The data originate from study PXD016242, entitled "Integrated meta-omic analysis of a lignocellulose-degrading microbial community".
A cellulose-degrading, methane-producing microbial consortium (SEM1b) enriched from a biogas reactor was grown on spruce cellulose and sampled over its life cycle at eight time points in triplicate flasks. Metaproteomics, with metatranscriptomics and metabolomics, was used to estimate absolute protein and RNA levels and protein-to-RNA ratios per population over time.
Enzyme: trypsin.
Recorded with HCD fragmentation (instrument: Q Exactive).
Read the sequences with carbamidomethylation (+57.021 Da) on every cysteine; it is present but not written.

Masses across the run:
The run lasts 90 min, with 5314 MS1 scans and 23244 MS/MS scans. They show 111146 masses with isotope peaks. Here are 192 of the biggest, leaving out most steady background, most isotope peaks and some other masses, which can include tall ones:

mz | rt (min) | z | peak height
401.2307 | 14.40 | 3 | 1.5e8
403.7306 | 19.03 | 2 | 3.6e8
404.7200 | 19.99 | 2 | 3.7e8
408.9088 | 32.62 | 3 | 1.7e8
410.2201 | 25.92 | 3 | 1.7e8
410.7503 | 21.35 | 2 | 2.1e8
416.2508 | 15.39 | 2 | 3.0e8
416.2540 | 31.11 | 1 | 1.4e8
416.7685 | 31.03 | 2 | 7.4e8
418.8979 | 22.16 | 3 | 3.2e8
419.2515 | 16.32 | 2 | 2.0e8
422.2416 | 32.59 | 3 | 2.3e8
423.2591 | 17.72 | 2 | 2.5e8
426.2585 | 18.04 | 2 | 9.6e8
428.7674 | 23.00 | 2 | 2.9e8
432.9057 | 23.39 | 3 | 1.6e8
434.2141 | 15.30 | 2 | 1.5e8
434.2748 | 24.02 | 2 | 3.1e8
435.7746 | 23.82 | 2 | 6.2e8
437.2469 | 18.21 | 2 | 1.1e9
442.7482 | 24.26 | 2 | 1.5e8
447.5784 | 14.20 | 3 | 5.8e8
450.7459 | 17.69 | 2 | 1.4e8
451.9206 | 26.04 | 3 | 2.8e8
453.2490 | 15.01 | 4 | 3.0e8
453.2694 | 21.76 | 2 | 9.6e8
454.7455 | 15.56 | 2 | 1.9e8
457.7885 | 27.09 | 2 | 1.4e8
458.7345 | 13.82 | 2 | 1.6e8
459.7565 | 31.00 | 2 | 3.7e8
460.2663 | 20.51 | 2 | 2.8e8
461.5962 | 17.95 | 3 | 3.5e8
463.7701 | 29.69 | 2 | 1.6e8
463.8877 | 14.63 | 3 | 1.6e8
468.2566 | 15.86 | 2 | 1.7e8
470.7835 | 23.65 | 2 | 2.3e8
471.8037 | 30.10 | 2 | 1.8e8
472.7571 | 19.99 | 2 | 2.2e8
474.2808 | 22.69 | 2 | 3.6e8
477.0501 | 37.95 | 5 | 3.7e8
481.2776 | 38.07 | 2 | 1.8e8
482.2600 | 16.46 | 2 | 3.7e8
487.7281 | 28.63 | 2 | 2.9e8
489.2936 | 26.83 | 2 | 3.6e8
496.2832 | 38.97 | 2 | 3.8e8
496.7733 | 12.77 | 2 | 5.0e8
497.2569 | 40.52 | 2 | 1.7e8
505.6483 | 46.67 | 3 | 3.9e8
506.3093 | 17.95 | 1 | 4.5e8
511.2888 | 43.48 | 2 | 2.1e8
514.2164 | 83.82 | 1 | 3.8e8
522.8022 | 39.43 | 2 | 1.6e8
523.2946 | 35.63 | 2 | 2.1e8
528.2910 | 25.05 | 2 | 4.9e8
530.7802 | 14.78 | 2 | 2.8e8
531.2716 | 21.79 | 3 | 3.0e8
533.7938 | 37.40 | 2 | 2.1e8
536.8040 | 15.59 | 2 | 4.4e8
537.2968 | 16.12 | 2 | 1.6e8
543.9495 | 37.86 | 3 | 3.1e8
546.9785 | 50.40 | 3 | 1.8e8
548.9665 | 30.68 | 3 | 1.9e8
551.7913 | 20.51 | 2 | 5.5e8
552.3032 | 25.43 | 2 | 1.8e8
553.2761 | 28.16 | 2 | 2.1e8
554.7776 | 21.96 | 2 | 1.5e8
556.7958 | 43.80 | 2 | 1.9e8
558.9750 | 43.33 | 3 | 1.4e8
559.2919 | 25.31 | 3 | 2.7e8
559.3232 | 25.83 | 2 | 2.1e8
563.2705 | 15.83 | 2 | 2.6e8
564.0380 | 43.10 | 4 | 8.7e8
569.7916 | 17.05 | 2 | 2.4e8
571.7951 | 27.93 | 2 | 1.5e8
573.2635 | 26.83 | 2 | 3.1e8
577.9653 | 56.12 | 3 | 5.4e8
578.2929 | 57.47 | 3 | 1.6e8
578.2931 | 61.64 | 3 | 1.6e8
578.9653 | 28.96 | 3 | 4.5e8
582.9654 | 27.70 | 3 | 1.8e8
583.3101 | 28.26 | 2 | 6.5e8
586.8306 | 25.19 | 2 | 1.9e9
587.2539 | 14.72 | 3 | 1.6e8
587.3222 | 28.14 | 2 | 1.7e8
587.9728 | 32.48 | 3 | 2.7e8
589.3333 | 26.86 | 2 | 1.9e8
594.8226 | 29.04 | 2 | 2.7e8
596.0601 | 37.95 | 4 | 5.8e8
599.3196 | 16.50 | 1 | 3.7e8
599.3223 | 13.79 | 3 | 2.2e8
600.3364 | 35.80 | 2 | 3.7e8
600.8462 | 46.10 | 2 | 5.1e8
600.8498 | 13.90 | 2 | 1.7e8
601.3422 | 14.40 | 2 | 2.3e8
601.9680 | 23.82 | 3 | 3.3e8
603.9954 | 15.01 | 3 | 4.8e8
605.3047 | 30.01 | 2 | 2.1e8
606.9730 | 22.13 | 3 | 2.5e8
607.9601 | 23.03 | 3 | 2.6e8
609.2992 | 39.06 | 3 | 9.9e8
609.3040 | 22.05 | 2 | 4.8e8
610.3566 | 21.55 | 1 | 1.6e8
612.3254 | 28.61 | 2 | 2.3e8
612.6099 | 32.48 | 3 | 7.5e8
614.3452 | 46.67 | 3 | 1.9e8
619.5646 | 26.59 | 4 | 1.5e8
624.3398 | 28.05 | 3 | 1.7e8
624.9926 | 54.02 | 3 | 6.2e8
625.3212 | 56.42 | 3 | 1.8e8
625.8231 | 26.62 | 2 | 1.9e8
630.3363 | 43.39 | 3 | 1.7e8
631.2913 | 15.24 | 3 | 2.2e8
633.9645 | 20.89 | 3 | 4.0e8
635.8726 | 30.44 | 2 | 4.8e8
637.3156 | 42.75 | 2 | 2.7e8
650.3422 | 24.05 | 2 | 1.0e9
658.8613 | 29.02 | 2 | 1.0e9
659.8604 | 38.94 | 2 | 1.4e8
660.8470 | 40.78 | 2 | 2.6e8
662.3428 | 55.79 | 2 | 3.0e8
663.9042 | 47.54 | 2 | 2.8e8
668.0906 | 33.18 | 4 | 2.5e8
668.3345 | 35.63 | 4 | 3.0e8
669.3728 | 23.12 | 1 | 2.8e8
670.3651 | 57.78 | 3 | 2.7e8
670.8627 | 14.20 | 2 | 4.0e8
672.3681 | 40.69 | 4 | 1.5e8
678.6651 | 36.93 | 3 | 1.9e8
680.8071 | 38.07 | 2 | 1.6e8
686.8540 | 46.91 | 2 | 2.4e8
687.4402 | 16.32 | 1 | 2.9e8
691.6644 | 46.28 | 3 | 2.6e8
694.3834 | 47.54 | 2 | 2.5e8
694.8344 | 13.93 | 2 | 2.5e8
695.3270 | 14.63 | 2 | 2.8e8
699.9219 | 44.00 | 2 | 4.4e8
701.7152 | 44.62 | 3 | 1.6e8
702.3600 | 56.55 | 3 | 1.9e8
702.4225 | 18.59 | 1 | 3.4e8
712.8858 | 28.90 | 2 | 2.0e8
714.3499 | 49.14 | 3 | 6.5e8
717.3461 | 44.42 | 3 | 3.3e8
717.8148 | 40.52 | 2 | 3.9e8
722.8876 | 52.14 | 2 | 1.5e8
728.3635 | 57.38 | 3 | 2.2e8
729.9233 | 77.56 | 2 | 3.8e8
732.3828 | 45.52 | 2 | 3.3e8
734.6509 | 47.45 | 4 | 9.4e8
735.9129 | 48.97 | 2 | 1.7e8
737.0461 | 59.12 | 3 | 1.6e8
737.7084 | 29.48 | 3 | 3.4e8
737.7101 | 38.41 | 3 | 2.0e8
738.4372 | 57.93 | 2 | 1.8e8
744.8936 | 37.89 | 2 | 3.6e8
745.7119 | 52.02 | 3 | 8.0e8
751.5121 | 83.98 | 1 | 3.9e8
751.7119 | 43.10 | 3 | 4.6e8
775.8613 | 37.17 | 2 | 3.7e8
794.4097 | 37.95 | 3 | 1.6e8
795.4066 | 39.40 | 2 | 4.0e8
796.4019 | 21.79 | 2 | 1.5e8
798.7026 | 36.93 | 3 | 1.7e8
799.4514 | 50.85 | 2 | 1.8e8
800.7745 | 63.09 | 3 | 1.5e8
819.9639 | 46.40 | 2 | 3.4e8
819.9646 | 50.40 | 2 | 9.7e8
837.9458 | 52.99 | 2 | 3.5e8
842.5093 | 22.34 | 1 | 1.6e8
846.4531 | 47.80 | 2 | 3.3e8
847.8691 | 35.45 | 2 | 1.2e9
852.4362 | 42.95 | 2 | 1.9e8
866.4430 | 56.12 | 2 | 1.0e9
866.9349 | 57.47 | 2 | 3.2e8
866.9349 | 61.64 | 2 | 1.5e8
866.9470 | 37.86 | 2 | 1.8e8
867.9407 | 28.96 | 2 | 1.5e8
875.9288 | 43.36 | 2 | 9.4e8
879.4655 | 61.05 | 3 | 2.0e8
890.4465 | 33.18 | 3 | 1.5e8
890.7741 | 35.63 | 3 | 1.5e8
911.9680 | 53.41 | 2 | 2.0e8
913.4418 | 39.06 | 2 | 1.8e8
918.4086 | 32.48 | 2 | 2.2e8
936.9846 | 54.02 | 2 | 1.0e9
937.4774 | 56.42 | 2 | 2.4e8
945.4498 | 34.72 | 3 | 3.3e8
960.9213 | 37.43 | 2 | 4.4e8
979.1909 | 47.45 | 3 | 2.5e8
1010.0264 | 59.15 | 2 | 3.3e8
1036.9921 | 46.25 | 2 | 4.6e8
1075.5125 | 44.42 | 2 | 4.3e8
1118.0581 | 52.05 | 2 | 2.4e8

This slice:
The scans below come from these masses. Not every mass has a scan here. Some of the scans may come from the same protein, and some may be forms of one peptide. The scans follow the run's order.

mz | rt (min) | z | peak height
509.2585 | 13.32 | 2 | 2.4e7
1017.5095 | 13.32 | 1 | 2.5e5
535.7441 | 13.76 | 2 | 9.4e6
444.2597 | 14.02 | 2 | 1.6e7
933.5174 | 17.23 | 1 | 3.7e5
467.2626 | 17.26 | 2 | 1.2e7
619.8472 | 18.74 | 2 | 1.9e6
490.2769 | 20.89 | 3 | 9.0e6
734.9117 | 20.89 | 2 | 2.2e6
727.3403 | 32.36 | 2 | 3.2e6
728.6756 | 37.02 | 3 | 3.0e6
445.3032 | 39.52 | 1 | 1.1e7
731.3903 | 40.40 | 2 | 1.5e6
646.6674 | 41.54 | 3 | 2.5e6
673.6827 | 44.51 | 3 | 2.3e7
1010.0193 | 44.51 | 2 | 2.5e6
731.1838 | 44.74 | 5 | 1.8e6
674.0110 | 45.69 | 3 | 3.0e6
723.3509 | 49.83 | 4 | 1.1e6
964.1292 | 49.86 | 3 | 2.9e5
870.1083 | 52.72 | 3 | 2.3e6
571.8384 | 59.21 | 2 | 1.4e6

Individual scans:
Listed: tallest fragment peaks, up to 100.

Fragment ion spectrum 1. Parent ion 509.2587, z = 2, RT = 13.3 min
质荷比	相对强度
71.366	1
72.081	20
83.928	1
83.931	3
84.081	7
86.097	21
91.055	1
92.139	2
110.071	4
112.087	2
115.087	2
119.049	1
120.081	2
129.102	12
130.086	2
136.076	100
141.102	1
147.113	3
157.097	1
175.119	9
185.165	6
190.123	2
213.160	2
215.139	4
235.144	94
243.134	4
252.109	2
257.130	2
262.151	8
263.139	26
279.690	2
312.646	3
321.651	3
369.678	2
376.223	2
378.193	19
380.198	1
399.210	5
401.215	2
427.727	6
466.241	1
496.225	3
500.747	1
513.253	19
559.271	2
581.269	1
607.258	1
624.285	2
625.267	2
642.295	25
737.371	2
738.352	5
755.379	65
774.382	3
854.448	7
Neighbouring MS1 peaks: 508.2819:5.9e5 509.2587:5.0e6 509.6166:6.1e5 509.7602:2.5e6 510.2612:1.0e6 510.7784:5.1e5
Plausible peptides: {"YVLENHSR": "very high, 99%"}
Protein: Adenosylhomocysteinase (ahcY, A3DEQ3, Acetivibrio thermocellus)
Peaks accounted for: y1 +R at 175.12, y2 +S at 262.15, y3 +H at 399.21, y4 +N at 513.25, y4++ at 257.13, y5 +E at 642.30, y5++ at 321.65, y6 +L at 755.38, y6++ at 378.19, y7 +V at 854.45, y7++ at 427.73, b2 +YV at 263.14, b3 +L at 376.22, y4-NH3 at 496.23, y5-H2O at 624.29, y5-NH3 at 625.27, y5-H2O++ at 312.65, y6-H2O at 737.37, b6-H2O at 738.35, b6-H2O++ at 369.68, a2 at 235.14, parent-NH3++ at 500.75, VL-CO internal at 185.17, VL internal at 213.16, LE-CO internal at 215.14, LE internal at 243.13, NH internal at 252.11, imm(V) at 72.08, imm(L/I) at 86.10, imm(H) at 110.07, imm(R-NH3) at 112.09, imm(Y) at 136.08

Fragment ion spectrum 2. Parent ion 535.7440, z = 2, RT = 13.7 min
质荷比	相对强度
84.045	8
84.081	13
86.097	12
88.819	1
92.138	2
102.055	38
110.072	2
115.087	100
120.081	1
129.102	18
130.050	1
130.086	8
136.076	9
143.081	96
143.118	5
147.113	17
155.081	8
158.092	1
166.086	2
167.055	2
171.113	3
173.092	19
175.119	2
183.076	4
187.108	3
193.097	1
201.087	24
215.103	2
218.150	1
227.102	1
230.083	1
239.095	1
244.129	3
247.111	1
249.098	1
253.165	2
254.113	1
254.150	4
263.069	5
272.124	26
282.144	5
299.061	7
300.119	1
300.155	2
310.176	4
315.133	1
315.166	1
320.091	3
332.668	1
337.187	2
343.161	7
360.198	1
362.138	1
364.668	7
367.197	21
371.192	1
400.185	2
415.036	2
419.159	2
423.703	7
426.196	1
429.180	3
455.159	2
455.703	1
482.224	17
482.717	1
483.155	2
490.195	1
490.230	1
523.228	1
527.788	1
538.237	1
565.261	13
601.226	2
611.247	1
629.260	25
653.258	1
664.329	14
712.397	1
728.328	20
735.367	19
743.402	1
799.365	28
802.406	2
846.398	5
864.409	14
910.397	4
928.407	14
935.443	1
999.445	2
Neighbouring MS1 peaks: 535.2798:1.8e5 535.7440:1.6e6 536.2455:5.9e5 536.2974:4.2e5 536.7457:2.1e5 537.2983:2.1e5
Plausible peptides: {"AAEAVM(+15.99)DGYK": "very high, 99%"}
Protein: Adenosylhomocysteinase (ahcY, A3DEQ3, Acetivibrio thermocellus)
Peaks accounted for: y1 +K at 147.11, y2 +Y at 310.18, y3 +G at 367.20, y4 +D at 482.22, y5 +M(+15.99) at 629.26, y5++ at 315.13, y6 +V at 728.33, y6++ at 364.67, y7 +A at 799.37, y7++ at 400.19, y8 +E at 928.41, y9 +A at 999.45, b2 +AA at 143.08, b3 +E at 272.12, b4 +A at 343.16, y1-H2O at 129.10, y1-NH3 at 130.09, y5-CH4SO at 565.26, y5-H2O at 611.25, y6-CH4SO at 664.33, y6-CH4SO++ at 332.67, y7-CH4SO at 735.37, y8-CH4SO at 864.41, y8-H2O at 910.40, y8-H2O++ at 455.70, y9-CH4SO at 935.44, b3-H2O at 254.11, a2 at 115.09, a3 at 244.13, a4 at 315.17, AV-CO internal at 143.12, AV internal at 171.11, AE-CO internal at 173.09, AE-H2O internal at 183.08, AE internal at 201.09, VM(+15.99) internal at 247.11, M(+15.99)D internal at 263.07, EAV-H2O internal at 282.14, EAV internal at 300.16, M(+15.99)DG internal at 320.09, VM(+15.99)D internal at 362.14, AEAV internal at 371.19, VM(+15.99)DG internal at 419.16, M(+15.99)DGY internal at 483.16, imm(E-H2O) at 84.05, imm(K-NH3) at 84.08, imm(E) at 102.06, imm(Y) at 136.08

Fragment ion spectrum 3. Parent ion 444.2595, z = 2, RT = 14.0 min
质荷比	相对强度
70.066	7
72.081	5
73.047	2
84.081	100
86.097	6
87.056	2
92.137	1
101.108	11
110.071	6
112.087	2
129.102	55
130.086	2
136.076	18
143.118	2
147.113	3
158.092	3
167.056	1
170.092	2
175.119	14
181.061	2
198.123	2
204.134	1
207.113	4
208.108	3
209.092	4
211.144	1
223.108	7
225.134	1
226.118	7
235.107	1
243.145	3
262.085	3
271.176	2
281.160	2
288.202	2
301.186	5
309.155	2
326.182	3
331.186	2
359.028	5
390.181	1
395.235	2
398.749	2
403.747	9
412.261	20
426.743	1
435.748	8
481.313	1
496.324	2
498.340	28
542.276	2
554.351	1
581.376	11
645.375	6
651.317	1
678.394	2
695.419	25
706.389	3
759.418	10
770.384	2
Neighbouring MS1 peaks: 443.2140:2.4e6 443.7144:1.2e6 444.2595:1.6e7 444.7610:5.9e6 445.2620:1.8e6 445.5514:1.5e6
Plausible peptides: {"KNM(+15.99)PLLR": "very high, 99%"}
Protein: Adenosylhomocysteinase (ahcY, A3DEQ3, Acetivibrio thermocellus)
Peaks accounted for: y1 +R at 175.12, y2 +L at 288.20, y4 +PL at 498.34, y5 +M(+15.99) at 645.38, y6 +N at 759.42, b2 +KN at 243.15, b3 +M(+15.99) at 390.18, y1-NH3 at 158.09, y2-NH3 at 271.18, y4-NH3 at 481.31, y5-CH4SO at 581.38, y6-CH4SO at 695.42, b2-H2O at 225.13, b2-NH3 at 226.12, b3-CH4SO at 326.18, a1 at 101.11, parent-CH4SO++ at 412.26, parent-NH3++ at 435.75, imm(P) at 70.07, imm(K-NH3) at 84.08, imm(L/I) at 86.10, imm(N) at 87.06, imm(R-NH3) at 112.09

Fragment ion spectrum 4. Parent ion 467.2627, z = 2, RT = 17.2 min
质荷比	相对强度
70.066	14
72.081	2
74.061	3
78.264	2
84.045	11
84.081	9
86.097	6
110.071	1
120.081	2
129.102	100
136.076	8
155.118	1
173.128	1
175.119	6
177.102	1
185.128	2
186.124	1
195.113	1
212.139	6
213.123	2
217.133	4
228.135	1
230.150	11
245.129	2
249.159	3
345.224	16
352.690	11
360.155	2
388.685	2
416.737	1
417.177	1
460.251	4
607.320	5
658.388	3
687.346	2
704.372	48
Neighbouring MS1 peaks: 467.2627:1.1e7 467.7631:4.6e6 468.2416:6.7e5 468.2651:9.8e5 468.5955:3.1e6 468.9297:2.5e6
Plausible peptides: {"TKPFDGIR": "high, 95%"}
Protein: Adenosylhomocysteinase (ahcY, A3DEQ3, Acetivibrio thermocellus)
Peaks accounted for: y1 +R at 175.12, y3 +GI at 345.22, y4 +D at 460.25, y5 +F at 607.32, y6 +P at 704.37, y6++ at 352.69, y7++ +K at 416.74, b2 +TK at 230.15, y6-NH3 at 687.35, b2-H2O at 212.14, b2-NH3 at 213.12, a1 at 74.06, PF-CO internal at 217.13, PF internal at 245.13, PFD internal at 360.16, PFDG internal at 417.18, imm(P) at 70.07, imm(K-NH3) at 84.08, imm(L/I) at 86.10, imm(F) at 120.08

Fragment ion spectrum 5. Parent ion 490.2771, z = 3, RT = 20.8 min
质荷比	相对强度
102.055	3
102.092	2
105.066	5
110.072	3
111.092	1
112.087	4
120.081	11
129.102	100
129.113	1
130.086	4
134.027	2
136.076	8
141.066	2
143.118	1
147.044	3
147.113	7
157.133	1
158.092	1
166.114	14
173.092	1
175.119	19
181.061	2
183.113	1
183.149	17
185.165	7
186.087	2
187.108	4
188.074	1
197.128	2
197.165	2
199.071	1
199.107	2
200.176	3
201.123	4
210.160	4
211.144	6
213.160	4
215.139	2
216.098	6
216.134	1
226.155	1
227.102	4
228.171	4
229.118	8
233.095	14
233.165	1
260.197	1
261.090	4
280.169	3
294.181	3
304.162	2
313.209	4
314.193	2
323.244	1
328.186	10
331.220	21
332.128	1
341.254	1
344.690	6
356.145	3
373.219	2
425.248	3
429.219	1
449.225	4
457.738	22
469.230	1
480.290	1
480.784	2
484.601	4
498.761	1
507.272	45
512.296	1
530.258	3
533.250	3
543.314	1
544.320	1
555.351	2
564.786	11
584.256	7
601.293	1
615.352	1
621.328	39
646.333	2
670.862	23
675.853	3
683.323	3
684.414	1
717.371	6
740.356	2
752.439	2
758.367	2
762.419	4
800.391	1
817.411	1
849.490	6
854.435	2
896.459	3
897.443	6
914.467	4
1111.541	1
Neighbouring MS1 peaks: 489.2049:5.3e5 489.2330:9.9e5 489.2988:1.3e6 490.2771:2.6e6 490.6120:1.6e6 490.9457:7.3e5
Plausible peptides: {"KVIDVPEEIDRR": "very high, 99%"}
Protein: Adenosylhomocysteinase (ahcY, A3DEQ3, Acetivibrio thermocellus)
Peaks accounted for: y1 +R at 175.12, y2 +R at 331.22, y2++ at 166.11, y4++ +ID at 280.17, y5++ +E at 344.69, y6 +E at 817.41, y7 +P at 914.47, y7++ at 457.74, y8++ +V at 507.27, y9++ +D at 564.79, y10++ +I at 621.33, y11++ +V at 670.86, b2 +KV at 228.17, b3 +I at 341.25, b5 +DV at 555.35, y1-NH3 at 158.09, y2-H2O at 313.21, y2-NH3 at 314.19, y3-NH3 at 429.22, y6-NH3 at 800.39, y7-H2O at 896.46, y7-NH3 at 897.44, y7-NH3++ at 449.23, y8-NH3++ at 498.76, y9-NH3 at 1111.54, b2-H2O at 210.16, b2-NH3 at 211.14, b3-H2O at 323.24, a2 at 200.18, parent-NH3+++ at 484.60, VI-CO internal at 185.17, VP internal at 197.13, PE-CO internal at 199.11, ID-CO internal at 201.12, VI internal at 213.16, PE internal at 227.10, ID internal at 229.12, VID internal at 328.19, PEE internal at 356.15, PEEI internal at 469.23, PEEID internal at 584.26, PEEIDR internal at 740.36, imm(E) at 102.06, imm(R-NH3) at 112.09, imm(R) at 129.11

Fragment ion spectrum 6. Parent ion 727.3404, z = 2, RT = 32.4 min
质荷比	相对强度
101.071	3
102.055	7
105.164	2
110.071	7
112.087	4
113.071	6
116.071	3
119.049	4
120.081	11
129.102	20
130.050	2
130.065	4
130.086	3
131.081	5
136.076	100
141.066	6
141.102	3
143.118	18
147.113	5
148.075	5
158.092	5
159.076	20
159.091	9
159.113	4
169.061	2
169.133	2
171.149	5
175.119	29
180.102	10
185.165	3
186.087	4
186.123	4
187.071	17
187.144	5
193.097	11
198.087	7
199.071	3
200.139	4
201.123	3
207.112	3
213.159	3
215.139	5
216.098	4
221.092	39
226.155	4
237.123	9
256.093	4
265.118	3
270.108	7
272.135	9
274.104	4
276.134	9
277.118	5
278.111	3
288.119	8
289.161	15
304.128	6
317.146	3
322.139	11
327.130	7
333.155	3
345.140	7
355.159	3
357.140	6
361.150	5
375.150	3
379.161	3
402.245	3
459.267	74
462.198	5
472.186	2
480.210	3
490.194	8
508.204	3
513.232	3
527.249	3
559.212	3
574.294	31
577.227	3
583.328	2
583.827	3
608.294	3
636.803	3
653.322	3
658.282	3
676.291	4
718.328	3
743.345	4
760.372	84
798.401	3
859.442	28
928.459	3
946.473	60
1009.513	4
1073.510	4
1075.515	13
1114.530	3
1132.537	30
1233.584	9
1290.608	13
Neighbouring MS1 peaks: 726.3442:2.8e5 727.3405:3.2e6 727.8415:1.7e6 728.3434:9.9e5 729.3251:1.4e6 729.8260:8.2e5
Plausible peptides: {"YGTGQ(+0.98)SVWDGINR": "very high, 99%"}
Protein: Adenosylhomocysteinase (ahcY, A3DEQ3, Acetivibrio thermocellus)
Peaks accounted for: y1 +R at 175.12, y2 +N at 289.16, y3 +I at 402.25, y4 +G at 459.27, y5 +D at 574.29, y6 +W at 760.37, y7 +V at 859.44, y8 +S at 946.47, y9 +Q(+0.98) at 1075.52, y10 +G at 1132.54, y11 +T at 1233.58, y12 +G at 1290.61, b2 +YG at 221.09, b3 +T at 322.14, b4 +G at 379.16, b5 +Q(+0.98) at 508.20, y1-NH3 at 158.09, y2-NH3 at 272.14, y6-NH3 at 743.35, y8-H2O at 928.46, y10-H2O at 1114.53, y11-H2O++ at 608.29, y12-H2O++ at 636.80, b3-H2O at 304.13, b4-H2O at 361.15, b5-H2O at 490.19, b6-H2O at 577.23, b7-H2O at 676.29, a2 at 193.10, a5 at 480.21, parent-H2O++ at 718.33, GT-CO internal at 131.08, GT-H2O internal at 141.07, GT internal at 159.08, GQ(+0.98) internal at 187.07, GTG-H2O internal at 198.09, GTG internal at 216.10, GQ(+0.98)S-H2O internal at 256.09, TGQ(+0.98)-H2O internal at 270.11, GQ(+0.98)S internal at 274.10, TGQ(+0.98) internal at 288.12, GTGQ(+0.98) internal at 345.14, TGQ(+0.98)S internal at 375.15, imm(R-NH3) at 112.09, imm(Y) at 136.08, imm(W) at 159.09

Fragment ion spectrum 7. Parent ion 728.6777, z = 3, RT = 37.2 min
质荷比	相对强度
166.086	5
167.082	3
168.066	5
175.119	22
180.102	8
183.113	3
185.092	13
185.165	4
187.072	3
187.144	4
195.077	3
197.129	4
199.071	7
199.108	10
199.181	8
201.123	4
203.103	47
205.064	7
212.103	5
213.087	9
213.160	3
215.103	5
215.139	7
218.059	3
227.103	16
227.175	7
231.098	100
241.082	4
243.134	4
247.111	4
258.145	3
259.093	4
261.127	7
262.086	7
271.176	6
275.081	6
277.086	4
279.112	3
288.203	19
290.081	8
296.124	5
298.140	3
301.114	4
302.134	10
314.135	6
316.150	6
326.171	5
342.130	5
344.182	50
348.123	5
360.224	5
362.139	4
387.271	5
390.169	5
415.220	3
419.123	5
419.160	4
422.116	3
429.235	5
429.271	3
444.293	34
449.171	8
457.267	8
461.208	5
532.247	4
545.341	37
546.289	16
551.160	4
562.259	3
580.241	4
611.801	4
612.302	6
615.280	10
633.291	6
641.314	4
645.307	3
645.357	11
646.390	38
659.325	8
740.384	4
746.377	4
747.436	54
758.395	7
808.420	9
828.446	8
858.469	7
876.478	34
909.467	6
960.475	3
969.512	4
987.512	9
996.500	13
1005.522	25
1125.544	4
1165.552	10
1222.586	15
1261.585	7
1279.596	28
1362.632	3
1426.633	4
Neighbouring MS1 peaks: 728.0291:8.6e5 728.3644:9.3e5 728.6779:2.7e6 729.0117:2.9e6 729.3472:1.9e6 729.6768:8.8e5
Plausible peptides: {"TELLSDVM(+15.99)GGCEETTTGVIR": "very high, 99%"}
Protein: Adenosylhomocysteinase (ahcY, A3DEQ3, Acetivibrio thermocellus)
Peaks accounted for: y1 +R at 175.12, y2 +I at 288.20, y3 +V at 387.27, y4 +G at 444.29, y5 +T at 545.34, y6 +T at 646.39, y7 +T at 747.44, y8 +E at 876.48, y9 +E at 1005.52, y10 +C at 1165.55, y12 +GG at 1279.60, y13 +M(+15.99) at 1426.63, b2 +TE at 231.10, b3 +L at 344.18, b4 +L at 457.27, b6 +SD at 659.33, b7 +V at 758.40, y2-NH3 at 271.18, y8-H2O at 858.47, y9-H2O at 987.51, y12-H2O at 1261.59, y13-CH4SO at 1362.63, b2-H2O at 213.09, b3-H2O at 326.17, b6-H2O at 641.31, b7-H2O at 740.38, a2 at 203.10, a4 at 429.27, LS-H2O internal at 183.11, VI-CO internal at 185.17, LL-CO internal at 199.18, LS internal at 201.12, M(+15.99)G internal at 205.06, VI internal at 213.16, DV internal at 215.10, EL-CO internal at 215.14, GC internal at 218.06, LL internal at 227.18, EE-H2O internal at 241.08, EL internal at 243.13, VM(+15.99) internal at 247.11, TGV internal at 258.15, EE internal at 259.09, M(+15.99)GG internal at 262.09, GGC internal at 275.08, CE internal at 290.08, LSD-H2O internal at 298.14, SDV internal at 302.13, LSD internal at 316.15, DVM(+15.99) internal at 362.14, LSDV internal at 415.22, CEE internal at 419.12, DVM(+15.99)G internal at 419.16, M(+15.99)GGC internal at 422.12, LLSD internal at 429.24, SDVM(+15.99) internal at 449.17

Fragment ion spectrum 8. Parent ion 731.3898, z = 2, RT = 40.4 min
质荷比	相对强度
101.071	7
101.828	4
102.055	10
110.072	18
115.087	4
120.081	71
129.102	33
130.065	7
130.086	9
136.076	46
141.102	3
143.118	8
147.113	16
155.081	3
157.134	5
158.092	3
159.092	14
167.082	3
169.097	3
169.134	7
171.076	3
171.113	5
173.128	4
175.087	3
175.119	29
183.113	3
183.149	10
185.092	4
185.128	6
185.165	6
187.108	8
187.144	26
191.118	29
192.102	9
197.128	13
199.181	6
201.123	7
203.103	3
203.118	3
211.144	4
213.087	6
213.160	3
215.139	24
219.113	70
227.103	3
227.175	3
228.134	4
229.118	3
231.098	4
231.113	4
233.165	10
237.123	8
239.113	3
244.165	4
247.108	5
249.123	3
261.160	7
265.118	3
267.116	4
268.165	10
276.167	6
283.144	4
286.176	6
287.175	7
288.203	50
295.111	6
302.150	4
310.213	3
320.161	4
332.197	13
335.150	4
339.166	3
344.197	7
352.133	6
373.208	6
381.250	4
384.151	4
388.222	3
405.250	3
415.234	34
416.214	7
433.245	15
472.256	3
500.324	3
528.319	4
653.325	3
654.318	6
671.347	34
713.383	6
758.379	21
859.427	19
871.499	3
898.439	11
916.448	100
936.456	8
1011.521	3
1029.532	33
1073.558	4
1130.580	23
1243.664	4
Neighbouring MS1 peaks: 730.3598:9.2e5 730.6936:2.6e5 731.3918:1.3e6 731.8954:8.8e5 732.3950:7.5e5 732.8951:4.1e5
Plausible peptides: {"FALTIGTSPGNDLR": "very high, 99%"}
Protein: Valine--tRNA ligase (valS, A3DC83, Acetivibrio thermocellus)
Peaks accounted for: y1 +R at 175.12, y2 +L at 288.20, y6 at 671.35, y7 +S at 758.38, y8 +T at 859.43, y9 +G at 916.45, y10 +I at 1029.53, y11 +T at 1130.58, y12 +L at 1243.66, b2 +FA at 219.11, b3 +L at 332.20, b4 +T at 433.25, y1-NH3 at 158.09, y6-NH3 at 654.32, y9-H2O at 898.44, y10-H2O at 1011.52, b4-H2O at 415.23, b5-H2O at 528.32, a2 at 191.12, a4 at 405.25, IG-CO internal at 143.12, PG internal at 155.08, AL-CO internal at 157.13, SP-H2O internal at 167.08, IG internal at 171.11, SP internal at 185.09, AL internal at 185.13, LT-CO internal at 187.14, LT-H2O internal at 197.13, DL-CO internal at 201.12, LT internal at 215.14, DL internal at 229.12, ALT-H2O internal at 268.17, ALT internal at 286.18, TIGT internal at 373.21, PGND internal at 384.15, imm(F) at 120.08

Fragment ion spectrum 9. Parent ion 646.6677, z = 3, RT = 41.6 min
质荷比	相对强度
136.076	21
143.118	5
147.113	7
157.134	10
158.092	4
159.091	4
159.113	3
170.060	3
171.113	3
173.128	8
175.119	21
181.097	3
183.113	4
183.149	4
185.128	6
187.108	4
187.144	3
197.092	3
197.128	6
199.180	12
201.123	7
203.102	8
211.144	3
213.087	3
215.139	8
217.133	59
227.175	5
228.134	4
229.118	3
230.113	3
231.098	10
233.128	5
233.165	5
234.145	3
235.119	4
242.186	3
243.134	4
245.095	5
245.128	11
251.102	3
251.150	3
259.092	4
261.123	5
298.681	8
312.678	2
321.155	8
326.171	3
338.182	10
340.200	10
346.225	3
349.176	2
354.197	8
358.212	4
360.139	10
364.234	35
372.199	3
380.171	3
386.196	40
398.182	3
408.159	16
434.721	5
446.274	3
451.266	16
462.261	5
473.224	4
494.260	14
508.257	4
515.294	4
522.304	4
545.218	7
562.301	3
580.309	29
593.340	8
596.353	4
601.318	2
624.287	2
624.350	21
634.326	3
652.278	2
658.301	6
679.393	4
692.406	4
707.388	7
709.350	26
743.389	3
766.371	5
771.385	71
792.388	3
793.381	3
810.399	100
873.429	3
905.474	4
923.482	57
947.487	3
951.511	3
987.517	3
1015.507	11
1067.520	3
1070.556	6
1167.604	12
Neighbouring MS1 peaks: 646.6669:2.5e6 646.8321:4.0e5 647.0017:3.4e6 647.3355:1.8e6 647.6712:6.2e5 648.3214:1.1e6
Plausible peptides: {"LLHPYM(+15.99)PFITEEIYR": "very high, 99%"}
Protein: Valine--tRNA ligase (valS, A3DC83, Acetivibrio thermocellus)
Peaks accounted for: y1 +R at 175.12, y2 +Y at 338.18, y3 +I at 451.27, y4 +E at 580.31, y5 +E at 709.35, y6 +T at 810.40, y7 +I at 923.48, y8 +F at 1070.56, y9 +P at 1167.60, b2 +LL at 227.18, b3 +H at 364.23, b5 +PY at 624.35, b5++ at 312.68, b6 +M(+15.99) at 771.39, b6++ at 386.20, b7++ +P at 434.72, b8 +F at 1015.51, b8++ at 508.26, y1-NH3 at 158.09, y2-NH3 at 321.16, y4-H2O at 562.30, y6-H2O at 792.39, y7-H2O at 905.47, b3-H2O at 346.23, b6-CH4SO at 707.39, b8-CH4SO at 951.51, b14-H2O++ at 873.43, a2 at 199.18, a5 at 596.35, a6 at 743.39, a8 at 987.52, IT-CO internal at 187.14, IT-H2O internal at 197.13, TE-CO internal at 203.10, TE-H2O internal at 213.09, IT internal at 215.14, PF-CO internal at 217.13, TE internal at 231.10, PY-CO internal at 233.13, HP internal at 235.12, EI internal at 243.13, M(+15.99)P internal at 245.10, PF internal at 245.13, LH internal at 251.15, EE internal at 259.09, PY internal at 261.12, PFI internal at 358.21, TEE internal at 360.14, HPY internal at 398.18, PYM(+15.99) internal at 408.16, ITEE internal at 473.22, HPYM(+15.99) internal at 545.22, PYM(+15.99)PF internal at 652.28, imm(Y) at 136.08

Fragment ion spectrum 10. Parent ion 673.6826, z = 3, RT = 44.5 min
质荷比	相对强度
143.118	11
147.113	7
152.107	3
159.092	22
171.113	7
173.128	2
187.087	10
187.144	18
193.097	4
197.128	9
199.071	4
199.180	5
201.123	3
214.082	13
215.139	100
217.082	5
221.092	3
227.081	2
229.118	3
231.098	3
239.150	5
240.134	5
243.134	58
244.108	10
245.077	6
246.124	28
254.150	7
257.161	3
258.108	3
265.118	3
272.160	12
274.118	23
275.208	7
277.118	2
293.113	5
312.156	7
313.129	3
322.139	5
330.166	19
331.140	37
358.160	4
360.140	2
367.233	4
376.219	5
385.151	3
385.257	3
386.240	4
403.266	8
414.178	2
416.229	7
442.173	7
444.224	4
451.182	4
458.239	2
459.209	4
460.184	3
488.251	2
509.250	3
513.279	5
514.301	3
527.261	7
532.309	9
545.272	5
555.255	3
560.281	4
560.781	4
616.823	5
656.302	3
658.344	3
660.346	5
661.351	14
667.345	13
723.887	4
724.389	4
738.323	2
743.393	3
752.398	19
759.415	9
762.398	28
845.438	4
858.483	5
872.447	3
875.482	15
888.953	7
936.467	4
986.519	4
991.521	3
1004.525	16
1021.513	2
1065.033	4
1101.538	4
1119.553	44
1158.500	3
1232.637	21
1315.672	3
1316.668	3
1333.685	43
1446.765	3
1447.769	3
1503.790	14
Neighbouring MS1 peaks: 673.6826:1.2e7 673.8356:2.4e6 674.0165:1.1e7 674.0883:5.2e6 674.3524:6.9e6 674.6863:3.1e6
Plausible peptides: {"LESWGITIDELTEEQKK": "very high, 99%"}
Protein: Adenosylhomocysteinase (ahcY, A3DEQ3, Acetivibrio thermocellus)
Peaks accounted for: y1 +K at 147.11, y2 +K at 275.21, y3 +Q at 403.27, y4 +E at 532.31, y5 +E at 661.35, y6 +T at 762.40, y7 +L at 875.48, y8 +E at 1004.53, y9 +D at 1119.55, y9++ at 560.28, y10 +I at 1232.64, y10++ at 616.82, y11 +T at 1333.69, y11++ at 667.35, y12 +I at 1446.77, y12++ at 723.89, y13 +G at 1503.79, y13++ at 752.40, y14++ +W at 845.44, y15++ +S at 888.95, b2 +LE at 243.13, b3 +S at 330.17, y3-H2O at 385.26, y3-NH3 at 386.24, y4-H2O at 514.30, y8-H2O at 986.52, y9-H2O at 1101.54, y11-H2O at 1315.67, y11-NH3 at 1316.67, y11-H2O++ at 658.34, y13-H2O++ at 743.39, b3-H2O at 312.16, b5-H2O at 555.26, a2 at 215.14, GI-CO internal at 143.12, GI internal at 171.11, ES-H2O internal at 199.07, ID-CO internal at 201.12, ES internal at 217.08, ID internal at 229.12, TE internal at 231.10, WG internal at 244.11, DE internal at 245.08, SW-CO internal at 246.12, GIT-H2O internal at 254.15, QK internal at 257.16, EQ internal at 258.11, GIT internal at 272.16, SW internal at 274.12, SWG-H2O internal at 313.13, SWG internal at 331.14, IDE internal at 358.16, TEE internal at 360.14, SWGI internal at 444.22, WGIT internal at 458.24, TIDE internal at 459.21, ESWG internal at 460.18, imm(W) at 159.09, y9++ M+1 at 560.78, y12++ M+1 at 724.39, y12 M+1 at 1447.77
Further peaks fit a co-eluting peptide: TGYEISGIEDAERDANIVVFHAGTK (4+, m/z 673.84): b3 at 322.14, y4 at 376.22, b4 at 451.18, y5 at 513.28, y6 at 660.35, y7 at 759.42, y8 at 858.48

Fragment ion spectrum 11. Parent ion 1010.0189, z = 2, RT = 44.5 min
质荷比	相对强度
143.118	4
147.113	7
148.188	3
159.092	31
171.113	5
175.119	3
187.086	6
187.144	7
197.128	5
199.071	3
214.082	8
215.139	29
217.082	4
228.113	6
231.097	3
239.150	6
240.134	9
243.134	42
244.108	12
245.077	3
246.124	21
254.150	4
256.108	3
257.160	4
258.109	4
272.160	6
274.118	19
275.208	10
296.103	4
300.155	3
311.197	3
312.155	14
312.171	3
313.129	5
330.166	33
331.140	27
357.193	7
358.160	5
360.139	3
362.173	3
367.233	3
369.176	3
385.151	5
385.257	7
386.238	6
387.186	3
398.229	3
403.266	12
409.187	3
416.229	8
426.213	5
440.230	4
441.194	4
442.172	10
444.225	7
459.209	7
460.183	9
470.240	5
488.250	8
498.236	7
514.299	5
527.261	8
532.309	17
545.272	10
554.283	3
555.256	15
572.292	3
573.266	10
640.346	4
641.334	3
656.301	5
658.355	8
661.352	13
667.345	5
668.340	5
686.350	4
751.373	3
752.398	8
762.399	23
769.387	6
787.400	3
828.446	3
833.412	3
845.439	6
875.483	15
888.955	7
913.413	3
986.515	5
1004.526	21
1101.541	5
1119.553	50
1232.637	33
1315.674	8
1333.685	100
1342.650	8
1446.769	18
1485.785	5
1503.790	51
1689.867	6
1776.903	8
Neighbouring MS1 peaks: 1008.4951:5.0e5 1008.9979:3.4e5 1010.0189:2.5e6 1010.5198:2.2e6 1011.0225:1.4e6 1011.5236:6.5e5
Same neutral mass as scan 10, in a different charge state and at about the same time. Shared peaks include scan 10's y10, y11, y11++, y12, y13, y13++, y14++ and y15++.
Plausible peptides: {"LESWGITIDELTEEQKK": "very high, 99%"}
Protein: Adenosylhomocysteinase (ahcY, A3DEQ3, Acetivibrio thermocellus)
Peaks accounted for: y1 +K at 147.11, y2 +K at 275.21, y3 +Q at 403.27, y4 +E at 532.31, y5 +E at 661.35, y6 +T at 762.40, y7 +L at 875.48, y8 +E at 1004.53, y9 +D at 1119.55, y10 +I at 1232.64, y11 +T at 1333.69, y11++ at 667.35, y12 +I at 1446.77, y13 +G at 1503.79, y13++ at 752.40, y14 +W at 1689.87, y14++ at 845.44, y15 +S at 1776.90, y15++ at 888.96, b2 +LE at 243.13, b3 +S at 330.17, b5 +WG at 573.27, b6 +I at 686.35, b7 +T at 787.40, y3-H2O at 385.26, y3-NH3 at 386.24, y4-H2O at 514.30, y8-H2O at 986.52, y9-H2O at 1101.54, y11-H2O at 1315.67, y13-H2O at 1485.79, b3-H2O at 312.16, b4-H2O at 498.24, b5-H2O at 555.26, b6-H2O at 668.34, b7-H2O at 769.39, a2 at 215.14, a5 at 545.27, a6 at 658.36, GI-CO internal at 143.12, GI internal at 171.11, ES-H2O internal at 199.07, ES internal at 217.08, TE internal at 231.10, WG internal at 244.11, DE internal at 245.08, SW-CO internal at 246.12, GIT-H2O internal at 254.15, SW-H2O internal at 256.11, QK internal at 257.16, EQ internal at 258.11, GIT internal at 272.16, SW internal at 274.12, SWG-H2O internal at 313.13, SWG internal at 331.14, WGI internal at 357.19, IDE internal at 358.16, TEE internal at 360.14, SWGI internal at 444.23, TIDE internal at 459.21, ESWG internal at 460.18, imm(W) at 159.09

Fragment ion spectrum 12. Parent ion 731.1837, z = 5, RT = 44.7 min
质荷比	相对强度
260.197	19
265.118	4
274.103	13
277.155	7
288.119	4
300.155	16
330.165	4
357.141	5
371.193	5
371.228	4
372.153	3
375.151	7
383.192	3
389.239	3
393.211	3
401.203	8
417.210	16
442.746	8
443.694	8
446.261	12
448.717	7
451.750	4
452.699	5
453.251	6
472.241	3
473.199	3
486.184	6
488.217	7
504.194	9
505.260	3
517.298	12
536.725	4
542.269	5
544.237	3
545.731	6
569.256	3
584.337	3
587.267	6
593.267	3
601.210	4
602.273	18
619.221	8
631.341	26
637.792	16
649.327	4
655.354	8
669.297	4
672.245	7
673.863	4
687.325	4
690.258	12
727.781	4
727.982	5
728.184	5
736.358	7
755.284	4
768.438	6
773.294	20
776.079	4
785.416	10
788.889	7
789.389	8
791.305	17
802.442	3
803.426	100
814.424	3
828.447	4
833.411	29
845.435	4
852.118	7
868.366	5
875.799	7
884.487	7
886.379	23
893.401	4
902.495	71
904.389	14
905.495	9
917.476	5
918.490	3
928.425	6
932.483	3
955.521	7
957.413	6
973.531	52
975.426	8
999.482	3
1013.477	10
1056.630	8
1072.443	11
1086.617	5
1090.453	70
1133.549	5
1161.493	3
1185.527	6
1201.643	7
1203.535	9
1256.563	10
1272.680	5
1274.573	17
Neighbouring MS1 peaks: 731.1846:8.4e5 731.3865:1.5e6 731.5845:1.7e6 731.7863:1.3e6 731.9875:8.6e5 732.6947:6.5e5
Plausible peptides: {"EYKEHLNLALDGRPNIVIDDGGDLVHLLHTER": "high, 90%"}
Protein: Adenosylhomocysteinase (ahcY, A3DEQ3, Acetivibrio thermocellus)
Peaks accounted for: y4 at 542.27, y5 +L at 655.35, y6 +L at 768.44, y7 +H at 905.50, y7++ at 453.25, y12++ at 673.86, y14++ +DD at 788.89, y15++ +I at 845.44, y21+++ at 776.08, y22+++ +D at 814.42, y23+++ +L at 852.12, y24+++ +A at 875.80, b16++ at 932.48, y11-NH3 at 1272.68, b5-H2O at 669.30, b7-H2O++ at 448.72, b8-H2O++ at 505.26, a2 at 265.12, a3 at 393.21, parent-NH3^5 at 727.78, parent-NH3^5 M+1 at 727.98, parent-NH3^5 M+2 at 728.18, y14++ M+1 at 789.39

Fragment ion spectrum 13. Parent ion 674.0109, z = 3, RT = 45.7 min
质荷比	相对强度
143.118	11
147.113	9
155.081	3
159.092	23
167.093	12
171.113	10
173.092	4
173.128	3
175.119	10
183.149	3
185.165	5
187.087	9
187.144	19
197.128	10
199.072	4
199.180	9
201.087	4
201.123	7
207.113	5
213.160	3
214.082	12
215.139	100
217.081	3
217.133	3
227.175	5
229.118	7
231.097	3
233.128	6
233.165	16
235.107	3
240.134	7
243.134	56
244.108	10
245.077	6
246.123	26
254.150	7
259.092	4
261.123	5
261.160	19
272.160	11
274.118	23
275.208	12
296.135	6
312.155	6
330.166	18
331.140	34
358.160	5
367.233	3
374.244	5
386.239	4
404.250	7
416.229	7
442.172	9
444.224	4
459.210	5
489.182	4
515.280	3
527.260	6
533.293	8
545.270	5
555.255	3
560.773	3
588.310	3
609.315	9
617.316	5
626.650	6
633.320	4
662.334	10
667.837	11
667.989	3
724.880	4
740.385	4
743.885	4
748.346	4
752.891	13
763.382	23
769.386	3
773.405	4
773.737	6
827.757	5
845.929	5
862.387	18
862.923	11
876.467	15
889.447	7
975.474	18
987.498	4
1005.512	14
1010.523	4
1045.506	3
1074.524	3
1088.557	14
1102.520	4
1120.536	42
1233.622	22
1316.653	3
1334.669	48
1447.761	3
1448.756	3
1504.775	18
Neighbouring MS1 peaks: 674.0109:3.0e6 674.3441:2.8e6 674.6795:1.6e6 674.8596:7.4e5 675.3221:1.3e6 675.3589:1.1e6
Compared with scan 10, this peptide measures about 0.98 Da heavier. Shared peaks include scan 10's b2, b3, y1 and y2. Moved by the same mass: that scan's y3 to 404.25, y4 to 533.29, y5 to 662.33, y6 to 763.38, y7 to 876.47.
Plausible peptides: {"LESWGITIDELTEEQ(+0.98)KK": "very high, 99%"}
Protein: Adenosylhomocysteinase (ahcY, A3DEQ3, Acetivibrio thermocellus)
Peaks accounted for: y1 +K at 147.11, y2 +K at 275.21, y3 +Q(+0.98) at 404.25, y4 +E at 533.29, y5 +E at 662.33, y6 +T at 763.38, y7 +L at 876.47, y8 +E at 1005.51, y9 +D at 1120.54, y9++ at 560.77, y10 +I at 1233.62, y10++ at 617.32, y11 +T at 1334.67, y11++ at 667.84, y12 +I at 1447.76, y13 +G at 1504.78, y13++ at 752.89, y14++ +W at 845.93, y15++ +S at 889.45, b2 +LE at 243.13, b3 +S at 330.17, y3-H2O at 386.24, y4-H2O at 515.28, y8-H2O at 987.50, y9-H2O at 1102.52, y11-H2O at 1316.65, y13-H2O++ at 743.89, b3-H2O at 312.16, b5-H2O at 555.26, b7-H2O at 769.39, a2 at 215.14, GI-CO internal at 143.12, GI internal at 171.11, ES-H2O internal at 199.07, ID-CO internal at 201.12, ES internal at 217.08, ID internal at 229.12, TE internal at 231.10, WG internal at 244.11, DE internal at 245.08, SW-CO internal at 246.12, GIT-H2O internal at 254.15, EE internal at 259.09, GIT internal at 272.16, SW internal at 274.12, SWG internal at 331.14, IDE internal at 358.16, SWGI internal at 444.22, TIDE internal at 459.21, TEEQ(+0.98) internal at 489.18, imm(W) at 159.09, y12 M+1 at 1448.76

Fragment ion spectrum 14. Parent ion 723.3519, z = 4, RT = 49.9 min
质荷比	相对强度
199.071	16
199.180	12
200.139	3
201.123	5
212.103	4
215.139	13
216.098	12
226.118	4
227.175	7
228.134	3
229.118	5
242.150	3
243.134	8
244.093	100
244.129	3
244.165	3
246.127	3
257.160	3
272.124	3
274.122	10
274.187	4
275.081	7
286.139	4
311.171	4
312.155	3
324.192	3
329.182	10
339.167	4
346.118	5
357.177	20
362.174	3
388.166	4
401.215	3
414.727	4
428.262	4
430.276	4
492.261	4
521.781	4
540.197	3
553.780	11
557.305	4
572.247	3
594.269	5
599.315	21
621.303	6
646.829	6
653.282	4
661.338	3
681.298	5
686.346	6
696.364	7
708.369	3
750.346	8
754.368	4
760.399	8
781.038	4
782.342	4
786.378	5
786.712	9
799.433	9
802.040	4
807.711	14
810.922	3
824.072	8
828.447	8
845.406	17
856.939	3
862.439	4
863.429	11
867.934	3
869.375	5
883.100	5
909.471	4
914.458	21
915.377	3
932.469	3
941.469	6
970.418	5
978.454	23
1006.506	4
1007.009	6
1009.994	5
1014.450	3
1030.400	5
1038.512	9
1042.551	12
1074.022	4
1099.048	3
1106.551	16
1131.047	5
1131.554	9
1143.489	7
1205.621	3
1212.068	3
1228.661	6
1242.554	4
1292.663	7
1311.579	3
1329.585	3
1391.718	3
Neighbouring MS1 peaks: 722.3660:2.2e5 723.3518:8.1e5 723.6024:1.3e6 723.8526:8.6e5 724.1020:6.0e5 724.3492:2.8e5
Plausible peptides: {"DGAILCNAGHFDVEVSVKDLEEM(+15.99)AVR": "very high, 99%"}
Protein: Adenosylhomocysteinase (ahcY, A3DEQ3, Acetivibrio thermocellus)
Peaks accounted for: y2 +VR at 274.19, y4 +M(+15.99)A at 492.26, y5 +E at 621.30, y6 +E at 750.35, y7 +L at 863.43, y8 +D at 978.45, y9 +K at 1106.55, y9++ at 553.78, y10 +V at 1205.62, y11 +S at 1292.66, y11++ at 646.83, y12 +V at 1391.72, y12++ at 696.36, y15++ +DVE at 867.93, y16++ +F at 941.47, y17++ +H at 1009.99, y18++ +G at 1038.51, y19++ +A at 1074.02, y20++ +N at 1131.05, y20+++ at 754.37, y21+++ +C at 807.71, y22+++ +L at 845.41, y23+++ +I at 883.10, b3 +DGA at 244.09, b4 +I at 357.18, y2-NH3 at 257.16, y4-CH4SO at 428.26, y5-CH4SO at 557.31, y6-CH4SO at 686.35, y7-CH4SO at 799.43, y8-CH4SO at 914.46, y9-CH4SO at 1042.55, y9-CH4SO++ at 521.78, y11-CH4SO at 1228.66, y16-CH4SO++ at 909.47, y16-H2O++ at 932.47, y18-CH4SO++ at 1006.51, y20-CH4SO++ at 1099.05, b4-H2O at 339.17, a3 at 216.10, a4 at 329.18, IL-CO internal at 199.18, VE-CO internal at 201.12, LE-CO internal at 215.14, IL internal at 227.18, VE internal at 229.12, GAI internal at 242.15, LE internal at 243.13, KD internal at 244.13, LC-CO internal at 246.13, LC internal at 274.12, CN internal at 275.08, CNA internal at 346.12, FDV internal at 362.17, LCN internal at 388.17, y18-CH4SO++ M+1 at 1007.01, y20++ M+1 at 1131.55

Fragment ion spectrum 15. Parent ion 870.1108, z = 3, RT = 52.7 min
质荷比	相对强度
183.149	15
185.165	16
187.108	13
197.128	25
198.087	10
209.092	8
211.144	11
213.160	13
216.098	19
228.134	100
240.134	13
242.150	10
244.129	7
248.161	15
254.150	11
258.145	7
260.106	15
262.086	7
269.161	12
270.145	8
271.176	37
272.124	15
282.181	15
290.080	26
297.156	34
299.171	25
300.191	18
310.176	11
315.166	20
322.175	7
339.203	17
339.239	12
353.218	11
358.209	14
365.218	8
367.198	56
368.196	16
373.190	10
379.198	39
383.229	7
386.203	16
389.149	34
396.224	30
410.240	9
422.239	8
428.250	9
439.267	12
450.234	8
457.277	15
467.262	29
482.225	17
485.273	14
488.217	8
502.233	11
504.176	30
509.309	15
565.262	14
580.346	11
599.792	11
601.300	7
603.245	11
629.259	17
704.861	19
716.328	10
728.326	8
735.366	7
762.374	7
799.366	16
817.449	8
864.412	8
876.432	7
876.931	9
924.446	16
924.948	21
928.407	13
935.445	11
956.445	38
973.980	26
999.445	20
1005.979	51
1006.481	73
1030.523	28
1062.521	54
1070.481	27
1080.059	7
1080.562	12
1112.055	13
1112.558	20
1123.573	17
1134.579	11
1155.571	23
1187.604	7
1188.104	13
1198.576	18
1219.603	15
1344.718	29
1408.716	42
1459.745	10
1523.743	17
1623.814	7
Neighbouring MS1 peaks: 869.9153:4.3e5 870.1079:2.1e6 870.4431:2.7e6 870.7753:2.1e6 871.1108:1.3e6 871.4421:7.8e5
Compared with scan 2, this peptide measures about 1537.84 Da heavier. The peaks in common include scan 2's y2, y3, y4, y5, y6, y7, y8 and y9.
Plausible peptides: {"GLGASVIVCEVDPIKAAEAVM(+15.99)DGYK": "very high, 99%"}
Protein: Adenosylhomocysteinase (ahcY, A3DEQ3, Acetivibrio thermocellus)
Peaks accounted for: y2 +YK at 310.18, y3 +G at 367.20, y4 +D at 482.23, y5 +M(+15.99) at 629.26, y6 +V at 728.33, y7 +A at 799.37, y8 +E at 928.41, y9 +A at 999.45, y10 +A at 1070.48, y11 +K at 1198.58, y11++ at 599.79, y13 +PI at 1408.72, y13++ at 704.86, y14 +D at 1523.74, y14++ at 762.37, y16++ +EV at 876.43, y17++ +C at 956.45, y18++ +V at 1005.98, y19++ +I at 1062.52, y20++ +V at 1112.06, y21++ +S at 1155.57, y23++ +GA at 1219.60, b3 +GLG at 228.13, b4 +A at 299.17, b5 +S at 386.20, b6 +V at 485.27, y5-CH4SO at 565.26, y7-CH4SO at 735.37, y8-CH4SO at 864.41, y9-CH4SO at 935.45, y10-CH4SO at 1006.48, y11-CH4SO at 1134.58, y13-CH4SO at 1344.72, y14-CH4SO at 1459.75, y17-CH4SO++ at 924.45, y18-CH4SO++ at 973.98, y19-CH4SO++ at 1030.52, y20-CH4SO++ at 1080.06, y21-CH4SO++ at 1123.57, y23-CH4SO++ at 1187.60, b5-H2O at 368.20, b6-H2O at 467.26, b7-H2O at 580.35, b22-H2O++ at 1112.56, a4 at 271.18, a5 at 358.21, a6 at 457.28, PI-CO internal at 183.15, VI-CO internal at 185.17, SV internal at 187.11, GAS-H2O internal at 198.09, PI internal at 211.14, VI internal at 213.16, GAS internal at 216.10, ASV-H2O internal at 240.13, LGA internal at 242.15, ASV internal at 258.15, VC internal at 260.11, CE-CO internal at 262.09, AAE internal at 272.12, SVI-H2O internal at 282.18, CE internal at 290.08, SVI internal at 300.19, GASV internal at 315.17, PIK internal at 339.24, IVC internal at 373.19, VCE internal at 389.15, VCEV internal at 488.22, IVCE internal at 502.23, CEVD internal at 504.18, y16++ M+1 at 876.93, y17-CH4SO++ M+1 at 924.95, y20-CH4SO++ M+1 at 1080.56, y23-CH4SO++ M+1 at 1188.10

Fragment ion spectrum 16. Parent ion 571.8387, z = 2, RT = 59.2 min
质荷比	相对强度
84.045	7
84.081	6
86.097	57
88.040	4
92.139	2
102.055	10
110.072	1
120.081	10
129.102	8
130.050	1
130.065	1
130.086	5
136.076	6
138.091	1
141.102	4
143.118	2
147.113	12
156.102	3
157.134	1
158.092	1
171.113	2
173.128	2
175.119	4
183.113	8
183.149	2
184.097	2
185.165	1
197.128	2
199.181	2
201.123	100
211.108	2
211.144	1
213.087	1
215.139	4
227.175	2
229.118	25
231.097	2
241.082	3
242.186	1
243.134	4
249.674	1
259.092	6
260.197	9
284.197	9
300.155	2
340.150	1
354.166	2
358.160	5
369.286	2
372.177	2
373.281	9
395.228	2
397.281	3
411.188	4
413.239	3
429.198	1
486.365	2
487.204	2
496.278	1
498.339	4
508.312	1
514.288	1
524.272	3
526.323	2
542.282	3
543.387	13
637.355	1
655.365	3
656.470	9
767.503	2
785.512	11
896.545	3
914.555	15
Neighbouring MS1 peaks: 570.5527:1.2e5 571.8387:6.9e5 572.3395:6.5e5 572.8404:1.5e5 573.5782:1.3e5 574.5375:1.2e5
Plausible peptides: {"DLEELGLLLK": "very high, 99%"}
Protein: Valine--tRNA ligase (valS, A3DC83, Acetivibrio thermocellus)
Peaks accounted for: y1 +K at 147.11, y2 +L at 260.20, y3 +L at 373.28, y4 +L at 486.37, y5 +G at 543.39, y6 +L at 656.47, y7 +E at 785.51, y8 +E at 914.56, b2 +DL at 229.12, b3 +E at 358.16, b4 +E at 487.20, y1-H2O at 129.10, y1-NH3 at 130.09, y2-H2O at 242.19, y7-H2O at 767.50, y8-H2O at 896.55, b2-H2O at 211.11, b3-H2O at 340.15, a1 at 88.04, a2 at 201.12, LG-CO internal at 143.12, LG internal at 171.11, LL-CO internal at 199.18, LE-CO internal at 215.14, LL internal at 227.18, EE-CO internal at 231.10, EE-H2O internal at 241.08, LE internal at 243.13, EE internal at 259.09, LGL internal at 284.20, ELG internal at 300.16, LEE-H2O internal at 354.17, LEE internal at 372.18, LGLL internal at 397.28, ELGL internal at 413.24, EELG internal at 429.20, imm(E-H2O) at 84.05, imm(K-NH3) at 84.08, imm(L/I) at 86.10, imm(E) at 102.06

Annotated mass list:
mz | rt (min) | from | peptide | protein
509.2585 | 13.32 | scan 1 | YVLENHSR | ahcY
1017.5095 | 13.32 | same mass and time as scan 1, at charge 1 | YVLENHSR | ahcY
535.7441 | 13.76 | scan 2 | AAEAVM(+15.99)DGYK | ahcY
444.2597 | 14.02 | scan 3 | KNM(+15.99)PLLR | ahcY
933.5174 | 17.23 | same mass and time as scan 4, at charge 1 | TKPFDGIR | ahcY
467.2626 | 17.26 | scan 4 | TKPFDGIR | ahcY
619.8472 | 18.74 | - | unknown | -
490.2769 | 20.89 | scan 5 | KVIDVPEEIDRR | ahcY
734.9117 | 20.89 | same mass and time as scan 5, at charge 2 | KVIDVPEEIDRR | ahcY
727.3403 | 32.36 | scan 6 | YGTGQ(+0.98)SVWDGINR | ahcY
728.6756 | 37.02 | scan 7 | TELLSDVM(+15.99)GGCEETTTGVIR | ahcY
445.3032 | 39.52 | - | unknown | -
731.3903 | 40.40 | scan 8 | FALTIGTSPGNDLR | valS
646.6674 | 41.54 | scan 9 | LLHPYM(+15.99)PFITEEIYR | valS
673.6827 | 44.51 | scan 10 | LESWGITIDELTEEQKK | ahcY
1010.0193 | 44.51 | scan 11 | LESWGITIDELTEEQKK | ahcY
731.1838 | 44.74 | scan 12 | EYKEHLNLALDGRPNIVIDDGGDLVHLLHTER | ahcY
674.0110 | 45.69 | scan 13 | LESWGITIDELTEEQ(+0.98)KK | ahcY
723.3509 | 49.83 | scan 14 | DGAILCNAGHFDVEVSVKDLEEM(+15.99)AVR | ahcY
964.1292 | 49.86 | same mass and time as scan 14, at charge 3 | DGAILCNAGHFDVEVSVKDLEEM(+15.99)AVR | ahcY
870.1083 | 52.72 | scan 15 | GLGASVIVCEVDPIKAAEAVM(+15.99)DGYK | ahcY
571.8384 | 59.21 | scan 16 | DLEELGLLLK | valS

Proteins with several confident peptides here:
- Scans 1, 2, 3, 4, 5, 6, 7, 10, 11, 12, 13, 14 and 15: 11 peptides of Adenosylhomocysteinase (ahcY, A3DEQ3, Acetivibrio thermocellus). These scans cover residues 23-29, 38-45, 105-156, 186-198, 227-251, 285-310, 364-371, 375-386 and 392-408 of its 414 residues.
- Scans 8, 9 and 16: 3 peptides of Valine--tRNA ligase (valS, A3DC83, Acetivibrio thermocellus). These scans cover residues 327-336, 551-564 and 684-698 of its 884 residues.